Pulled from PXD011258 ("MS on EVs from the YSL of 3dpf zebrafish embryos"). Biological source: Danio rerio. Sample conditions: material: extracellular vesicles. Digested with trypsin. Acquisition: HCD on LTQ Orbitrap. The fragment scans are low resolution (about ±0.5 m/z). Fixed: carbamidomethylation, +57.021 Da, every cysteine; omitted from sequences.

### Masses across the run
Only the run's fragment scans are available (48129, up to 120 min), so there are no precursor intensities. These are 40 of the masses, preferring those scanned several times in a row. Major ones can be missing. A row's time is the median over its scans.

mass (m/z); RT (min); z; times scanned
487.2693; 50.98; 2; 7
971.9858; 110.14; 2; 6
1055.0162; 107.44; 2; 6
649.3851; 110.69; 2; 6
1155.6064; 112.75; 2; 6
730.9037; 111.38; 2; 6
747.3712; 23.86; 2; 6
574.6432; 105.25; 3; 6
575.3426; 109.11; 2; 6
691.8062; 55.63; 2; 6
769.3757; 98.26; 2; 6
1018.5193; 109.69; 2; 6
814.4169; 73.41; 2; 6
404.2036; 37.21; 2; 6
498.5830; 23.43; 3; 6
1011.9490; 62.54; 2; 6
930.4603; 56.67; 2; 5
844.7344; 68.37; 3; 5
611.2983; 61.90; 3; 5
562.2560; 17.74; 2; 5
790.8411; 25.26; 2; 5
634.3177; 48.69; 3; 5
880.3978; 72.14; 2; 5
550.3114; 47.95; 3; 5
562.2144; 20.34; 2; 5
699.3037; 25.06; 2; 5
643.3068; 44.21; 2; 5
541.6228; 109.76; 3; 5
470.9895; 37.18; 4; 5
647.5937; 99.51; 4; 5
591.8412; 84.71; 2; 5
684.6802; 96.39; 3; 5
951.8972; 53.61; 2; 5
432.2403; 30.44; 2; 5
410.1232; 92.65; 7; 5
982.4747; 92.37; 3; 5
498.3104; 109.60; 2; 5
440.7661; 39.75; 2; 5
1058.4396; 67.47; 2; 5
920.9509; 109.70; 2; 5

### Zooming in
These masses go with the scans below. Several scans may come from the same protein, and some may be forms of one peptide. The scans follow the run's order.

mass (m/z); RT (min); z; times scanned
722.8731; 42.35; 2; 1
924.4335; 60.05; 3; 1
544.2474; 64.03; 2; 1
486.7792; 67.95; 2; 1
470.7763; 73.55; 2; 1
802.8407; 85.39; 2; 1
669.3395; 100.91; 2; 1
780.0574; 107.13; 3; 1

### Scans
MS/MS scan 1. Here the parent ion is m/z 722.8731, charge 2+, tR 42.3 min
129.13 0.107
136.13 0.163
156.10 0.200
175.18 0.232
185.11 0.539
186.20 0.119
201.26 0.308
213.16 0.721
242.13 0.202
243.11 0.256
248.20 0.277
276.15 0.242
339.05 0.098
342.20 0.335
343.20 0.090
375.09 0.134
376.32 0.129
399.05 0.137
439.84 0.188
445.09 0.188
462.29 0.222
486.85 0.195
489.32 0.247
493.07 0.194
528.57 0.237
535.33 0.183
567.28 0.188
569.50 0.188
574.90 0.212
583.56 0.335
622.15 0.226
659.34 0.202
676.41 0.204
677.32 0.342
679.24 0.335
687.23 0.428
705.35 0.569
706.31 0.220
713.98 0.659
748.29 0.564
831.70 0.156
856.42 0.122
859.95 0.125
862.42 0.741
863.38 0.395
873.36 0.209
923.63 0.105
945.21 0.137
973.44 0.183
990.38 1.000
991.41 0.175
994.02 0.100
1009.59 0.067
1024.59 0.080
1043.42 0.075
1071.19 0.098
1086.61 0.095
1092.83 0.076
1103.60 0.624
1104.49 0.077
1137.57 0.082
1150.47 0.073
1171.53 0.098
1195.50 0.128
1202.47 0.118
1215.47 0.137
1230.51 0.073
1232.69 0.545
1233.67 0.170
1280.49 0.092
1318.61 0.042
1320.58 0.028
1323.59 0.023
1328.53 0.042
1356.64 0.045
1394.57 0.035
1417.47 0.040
Ion assignments: 175.18 [y1 +R], 276.15 [y2 +T], 462.29 [y4 +GE], 677.32 [y6 +NT], 748.29 [y7 +A], 862.42 [y8 +N], 990.38 [y9 +Q], 1103.60 [y10 +L], 1232.69 [y11 +E], 213.16 [b2 +VL], 342.20 [b3 +E], 659.34 [y6-H2O], 973.44 [y9-NH3], 486.85 [y9-H2O++], 1328.53 [y12-NH3], 185.11 [a2], 713.98 [parent-H2O++], 863.38 [y8 iso1], 991.41 [y9 iso1], 1104.49 [y10 iso1], 1233.67 [y11 iso1]
Possible sequences:
1. VLELQNANTGETR: confident
Source protein: Tyrosine-protein phosphatase non-receptor type (ptpn2b, Q803R3)

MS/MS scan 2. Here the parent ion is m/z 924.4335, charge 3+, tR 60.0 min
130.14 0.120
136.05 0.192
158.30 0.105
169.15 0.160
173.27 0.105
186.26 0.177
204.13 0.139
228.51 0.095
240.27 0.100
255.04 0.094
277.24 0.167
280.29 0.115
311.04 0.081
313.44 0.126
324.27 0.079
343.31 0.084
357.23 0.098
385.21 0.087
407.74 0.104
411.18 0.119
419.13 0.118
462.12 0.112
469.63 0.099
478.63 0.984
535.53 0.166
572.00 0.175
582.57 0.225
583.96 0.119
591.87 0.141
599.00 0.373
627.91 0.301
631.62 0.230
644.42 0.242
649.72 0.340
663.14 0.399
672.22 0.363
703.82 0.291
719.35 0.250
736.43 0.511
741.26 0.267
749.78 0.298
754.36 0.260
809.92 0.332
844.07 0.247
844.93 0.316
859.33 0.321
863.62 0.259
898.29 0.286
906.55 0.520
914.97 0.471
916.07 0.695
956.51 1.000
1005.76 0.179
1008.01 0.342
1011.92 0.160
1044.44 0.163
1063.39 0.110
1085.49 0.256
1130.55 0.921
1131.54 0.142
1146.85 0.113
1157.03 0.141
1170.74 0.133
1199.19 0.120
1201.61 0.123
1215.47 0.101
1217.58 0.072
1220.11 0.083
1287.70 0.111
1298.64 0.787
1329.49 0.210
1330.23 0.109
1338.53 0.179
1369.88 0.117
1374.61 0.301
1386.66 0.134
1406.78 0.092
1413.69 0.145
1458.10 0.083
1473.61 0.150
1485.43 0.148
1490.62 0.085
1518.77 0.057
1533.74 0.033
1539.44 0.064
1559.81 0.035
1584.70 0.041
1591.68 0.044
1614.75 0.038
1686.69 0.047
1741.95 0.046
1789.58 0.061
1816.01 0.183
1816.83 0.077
Ion assignments: 663.14 [y6], 859.33 [y8 +PV], 956.51 [y9 +P], 478.63 [y9++], 1085.49 [y10 +E], 1287.70 [y12 +SD], 644.42 [y12++], 1374.61 [y13 +S], 1473.61 [y14 +V], 1008.01 [y19++], 385.21 [b4], 1130.55 [b10], 1298.64 [b12 +PA], 649.72 [b12++], 1686.69 [b16], 844.07 [b16++], 1005.76 [b19++ +EPP], 130.14 [y1-NH3], 357.23 [a4], 1131.54 [b10 iso1]
Possible sequences:
1. GVLDDRTDEEPAVSSDEPPVSEAQTK: probable
Source protein: Endoplasmic reticulum lectin (os9, Q08C06)

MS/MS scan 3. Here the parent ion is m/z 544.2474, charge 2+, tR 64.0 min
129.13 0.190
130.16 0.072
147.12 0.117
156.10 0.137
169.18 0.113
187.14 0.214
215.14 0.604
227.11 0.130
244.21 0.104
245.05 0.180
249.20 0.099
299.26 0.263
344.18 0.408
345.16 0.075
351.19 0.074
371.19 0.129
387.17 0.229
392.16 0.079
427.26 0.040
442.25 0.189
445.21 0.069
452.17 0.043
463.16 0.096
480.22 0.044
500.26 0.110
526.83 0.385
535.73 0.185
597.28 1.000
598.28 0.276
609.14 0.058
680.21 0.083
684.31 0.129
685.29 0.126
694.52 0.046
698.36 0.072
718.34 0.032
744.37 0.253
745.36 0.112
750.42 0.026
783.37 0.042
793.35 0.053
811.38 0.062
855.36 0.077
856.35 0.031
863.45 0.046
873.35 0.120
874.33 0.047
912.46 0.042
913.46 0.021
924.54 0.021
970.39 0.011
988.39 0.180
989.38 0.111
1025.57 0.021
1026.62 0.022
Ion assignments: 156.10 [y1 +H], 227.11 [y2 +A], 387.17 [y3 +C], 500.26 [y4 +L], 597.28 [y5 +P], 299.26 [y5++], 744.37 [y6 +F], 873.35 [y7 +E], 988.39 [y8 +D], 215.14 [b2 +VD], 344.18 [b3 +E], 855.36 [y7-H2O], 970.39 [y8-H2O], 187.14 [a2], 598.28 [y5 iso1], 745.36 [y6 iso1], 856.35 [y7-H2O iso1], 874.33 [y7 iso1], 989.38 [y8 iso1]
Possible sequences:
1. VDEFPLCAH: confident
Source protein: Large ribosomal subunit protein uL16 (rpl10, Q7ZV96)

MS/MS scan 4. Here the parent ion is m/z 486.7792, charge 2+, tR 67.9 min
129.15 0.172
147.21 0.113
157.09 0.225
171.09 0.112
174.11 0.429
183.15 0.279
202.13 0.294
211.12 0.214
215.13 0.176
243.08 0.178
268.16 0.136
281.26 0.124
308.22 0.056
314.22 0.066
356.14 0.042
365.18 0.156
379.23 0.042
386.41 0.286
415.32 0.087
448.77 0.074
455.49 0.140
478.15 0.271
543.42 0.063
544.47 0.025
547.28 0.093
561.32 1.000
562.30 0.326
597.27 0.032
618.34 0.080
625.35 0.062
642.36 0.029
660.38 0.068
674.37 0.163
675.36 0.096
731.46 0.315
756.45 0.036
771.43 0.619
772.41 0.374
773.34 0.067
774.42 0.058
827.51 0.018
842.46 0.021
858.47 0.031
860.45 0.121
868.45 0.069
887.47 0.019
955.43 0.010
Ion assignments: 147.21 [y1 +K], 365.18 [y3 +AF], 561.32 [y5 +PV], 281.26 [y5++], 674.37 [y6 +L], 771.43 [y7 +P], 386.41 [y7++], 858.47 [y8 +S], 202.13 [b2 +NS], 129.15 [y1-H2O], 174.11 [a2], 562.30 [y5 iso1], 772.41 [y7 iso1]
Possible sequences:
1. NSPLPVAFK: confident
Source protein: High affinity cationic amino acid transporter 1 isoform X1 (slc7a1a, A0A2R8QFJ7)

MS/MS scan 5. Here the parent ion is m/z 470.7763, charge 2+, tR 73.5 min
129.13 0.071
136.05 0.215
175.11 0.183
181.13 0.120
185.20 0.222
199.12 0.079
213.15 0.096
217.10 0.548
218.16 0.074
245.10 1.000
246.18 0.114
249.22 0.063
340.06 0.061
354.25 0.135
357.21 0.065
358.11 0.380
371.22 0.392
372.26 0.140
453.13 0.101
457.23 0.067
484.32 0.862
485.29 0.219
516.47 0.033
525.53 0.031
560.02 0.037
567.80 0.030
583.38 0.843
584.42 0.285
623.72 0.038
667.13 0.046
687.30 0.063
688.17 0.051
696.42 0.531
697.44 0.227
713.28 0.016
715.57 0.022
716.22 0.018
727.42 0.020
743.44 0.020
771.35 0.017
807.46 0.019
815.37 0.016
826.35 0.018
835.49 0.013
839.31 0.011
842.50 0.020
Ion assignments: 175.11 [y1 +R], 371.22 [y3 +PV], 484.32 [y4 +L], 583.38 [y5 +V], 696.42 [y6 +L], 245.10 [b2 +DE], 358.11 [b3 +L], 457.23 [b4 +V], 354.25 [y3-NH3], 807.46 [y7-H2O], 340.06 [b3-H2O], 217.10 [a2], 372.26 [y3 iso1], 485.29 [y4 iso1], 584.42 [y5 iso1], 697.44 [y6 iso1]
Possible sequences:
1. DELVLPVR: confident
Source protein: Integral membrane protein 2Cb isoform X1 (itm2cb, A0AC58GGL1)

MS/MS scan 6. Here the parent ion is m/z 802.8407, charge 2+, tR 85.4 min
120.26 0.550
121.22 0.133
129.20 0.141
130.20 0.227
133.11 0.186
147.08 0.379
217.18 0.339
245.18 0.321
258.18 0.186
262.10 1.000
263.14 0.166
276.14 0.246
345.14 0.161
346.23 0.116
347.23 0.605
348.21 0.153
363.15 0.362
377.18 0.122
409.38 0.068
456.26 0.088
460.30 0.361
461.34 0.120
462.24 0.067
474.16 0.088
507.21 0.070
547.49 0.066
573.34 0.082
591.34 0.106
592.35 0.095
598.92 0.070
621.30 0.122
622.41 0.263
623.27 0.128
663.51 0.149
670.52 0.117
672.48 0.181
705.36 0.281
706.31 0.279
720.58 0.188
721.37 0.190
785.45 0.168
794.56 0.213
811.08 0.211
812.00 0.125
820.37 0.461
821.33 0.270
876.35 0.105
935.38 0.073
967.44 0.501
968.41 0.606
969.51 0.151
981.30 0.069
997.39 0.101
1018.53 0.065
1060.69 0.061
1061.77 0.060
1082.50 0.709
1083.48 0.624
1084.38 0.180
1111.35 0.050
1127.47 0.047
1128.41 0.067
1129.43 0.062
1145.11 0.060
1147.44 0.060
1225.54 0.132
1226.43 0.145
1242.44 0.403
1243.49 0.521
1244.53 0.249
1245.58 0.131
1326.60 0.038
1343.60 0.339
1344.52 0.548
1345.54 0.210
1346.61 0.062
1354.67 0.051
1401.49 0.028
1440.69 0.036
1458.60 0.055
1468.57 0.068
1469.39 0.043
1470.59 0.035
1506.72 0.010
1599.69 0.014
Ion assignments: 147.08 [y1 +K], 276.14 [y2 +E], 347.23 [y3 +A], 460.30 [y4 +L], 591.34 [y5 +M], 705.36 [y6 +N], 820.37 [y7 +D], 967.44 [y8 +F], 1082.50 [y9 +D], 1242.44 [y10 +C], 1343.60 [y11 +T], 672.48 [y11++], 262.10 [b2 +FN], 363.15 [b3 +T], 1458.60 [b12], 258.18 [y2-H2O], 573.34 [y5-H2O], 1225.54 [y10-NH3], 1326.60 [y11-NH3], 663.51 [y11-H2O++], 345.14 [b3-H2O], 997.39 [b8-NH3], 1127.47 [b9-H2O], 1128.41 [b9-NH3], 461.34 [y4 iso1], 821.33 [y7 iso1]
Possible sequences:
1. FNTCDFDNMLAEK: confident
Source protein: Large ribosomal subunit protein uL16 (rpl10, Q7ZV96)

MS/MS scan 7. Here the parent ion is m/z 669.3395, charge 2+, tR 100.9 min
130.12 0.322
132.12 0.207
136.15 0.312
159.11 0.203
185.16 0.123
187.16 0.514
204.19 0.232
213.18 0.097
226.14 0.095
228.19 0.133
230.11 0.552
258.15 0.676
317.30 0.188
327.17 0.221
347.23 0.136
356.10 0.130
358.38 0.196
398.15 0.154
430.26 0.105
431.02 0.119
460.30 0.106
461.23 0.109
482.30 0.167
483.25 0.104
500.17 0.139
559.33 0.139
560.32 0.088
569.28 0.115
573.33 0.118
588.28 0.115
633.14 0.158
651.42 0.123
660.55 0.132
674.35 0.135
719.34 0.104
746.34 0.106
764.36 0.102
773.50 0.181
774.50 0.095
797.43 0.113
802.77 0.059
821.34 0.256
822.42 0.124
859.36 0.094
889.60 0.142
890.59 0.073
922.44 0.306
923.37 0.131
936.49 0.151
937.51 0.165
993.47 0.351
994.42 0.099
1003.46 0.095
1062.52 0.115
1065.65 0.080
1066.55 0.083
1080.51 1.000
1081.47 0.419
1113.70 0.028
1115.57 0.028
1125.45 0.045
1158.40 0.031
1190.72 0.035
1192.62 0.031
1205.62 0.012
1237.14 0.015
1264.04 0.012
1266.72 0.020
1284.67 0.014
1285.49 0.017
Ion assignments: 204.19 [y2 +GK], 317.30 [y3 +I], 430.26 [y4 +L], 559.33 [y5 +E], 674.35 [y6 +D], 821.34 [y7 +F], 922.44 [y8 +T], 993.47 [y9 +A], 1080.51 [y10 +S], 258.15 [b2 +AW], 1062.52 [y10-H2O], 327.17 [b3-H2O], 398.15 [b4-H2O], 1003.46 [b9-H2O], 230.11 [a2], 660.55 [parent-H2O++], 159.11 [immonium W], 822.42 [y7 iso1], 923.37 [y8 iso1], 994.42 [y9 iso1], 1081.47 [y10 iso1]
Possible sequences:
1. AWSATFDELIGK: confident
Source protein: High affinity cationic amino acid transporter 1 isoform X1 (slc7a1a, A0A2R8QFJ7)

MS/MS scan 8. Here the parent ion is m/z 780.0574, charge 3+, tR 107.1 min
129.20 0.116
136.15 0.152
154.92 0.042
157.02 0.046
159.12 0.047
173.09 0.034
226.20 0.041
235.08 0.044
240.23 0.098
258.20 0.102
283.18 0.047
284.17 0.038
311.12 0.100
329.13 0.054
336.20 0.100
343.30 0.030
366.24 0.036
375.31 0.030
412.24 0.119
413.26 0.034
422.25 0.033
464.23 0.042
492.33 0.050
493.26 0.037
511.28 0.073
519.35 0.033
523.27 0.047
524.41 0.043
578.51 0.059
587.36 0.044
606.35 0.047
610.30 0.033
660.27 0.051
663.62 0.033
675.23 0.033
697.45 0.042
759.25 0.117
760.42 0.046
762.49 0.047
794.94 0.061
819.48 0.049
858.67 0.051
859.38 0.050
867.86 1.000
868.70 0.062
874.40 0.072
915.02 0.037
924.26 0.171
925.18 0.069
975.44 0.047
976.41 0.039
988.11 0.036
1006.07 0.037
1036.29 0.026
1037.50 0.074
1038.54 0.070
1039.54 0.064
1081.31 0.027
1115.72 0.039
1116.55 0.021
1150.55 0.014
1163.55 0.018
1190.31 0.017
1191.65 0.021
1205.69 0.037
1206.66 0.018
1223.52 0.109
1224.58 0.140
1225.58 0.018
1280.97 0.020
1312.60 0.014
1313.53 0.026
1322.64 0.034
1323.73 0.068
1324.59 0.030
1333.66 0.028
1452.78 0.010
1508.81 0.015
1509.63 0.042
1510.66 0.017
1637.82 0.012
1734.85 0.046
Ion assignments: 422.25 [y3 +FQK], 523.27 [y4 +T], 660.27 [y5 +H], 874.40 [y7 +DV], 1037.50 [y8 +Y], 519.35 [y8++], 1223.52 [y9 +W], 1322.64 [y10 +V], 1508.81 [y12 +GE], 867.86 [y15++ +PGA], 924.26 [y16++ +L], 157.02 [b2 +GV], 258.20 [b3 +T], 329.13 [b4 +A], 492.33 [b5 +Y], 240.23 [b3-H2O], 311.12 [b4-H2O], 587.36 [b6-H2O], 464.23 [a5], 759.25 [y6 or b8], 136.15 [immonium Y], 159.12 [immonium W]
Possible sequences:
1. GVTAYLPGAGEVWYDVHTFQK: confident
Source protein: Neutral alpha-glucosidase AB (ganabb, F1Q6Z9)

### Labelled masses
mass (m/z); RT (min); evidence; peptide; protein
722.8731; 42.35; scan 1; VLELQNANTGETR; ptpn2b
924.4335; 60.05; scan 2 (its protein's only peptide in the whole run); GVLDDRTDEEPAVSSDEPPVSEAQTK; os9 (rests on one peptide)
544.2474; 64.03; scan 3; VDEFPLCAH; rpl10
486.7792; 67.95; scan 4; NSPLPVAFK; slc7a1a
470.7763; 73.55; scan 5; DELVLPVR; itm2cb
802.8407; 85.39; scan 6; FNTCDFDNMLAEK; rpl10
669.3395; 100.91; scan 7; AWSATFDELIGK; slc7a1a
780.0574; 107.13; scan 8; GVTAYLPGAGEVWYDVHTFQK; ganabb

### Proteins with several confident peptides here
- Scans 3 and 6: 2 peptides of Large ribosomal subunit protein uL16 (rpl10, Q7ZV96). These scans cover residues 43-51 and 176-188 of its 215 residues.
- Scans 4 and 7: 2 peptides of High affinity cationic amino acid transporter 1 isoform X1 (slc7a1a, A0A2R8QFJ7). These scans cover residues 131-142 and 322-330 of its 651 residues.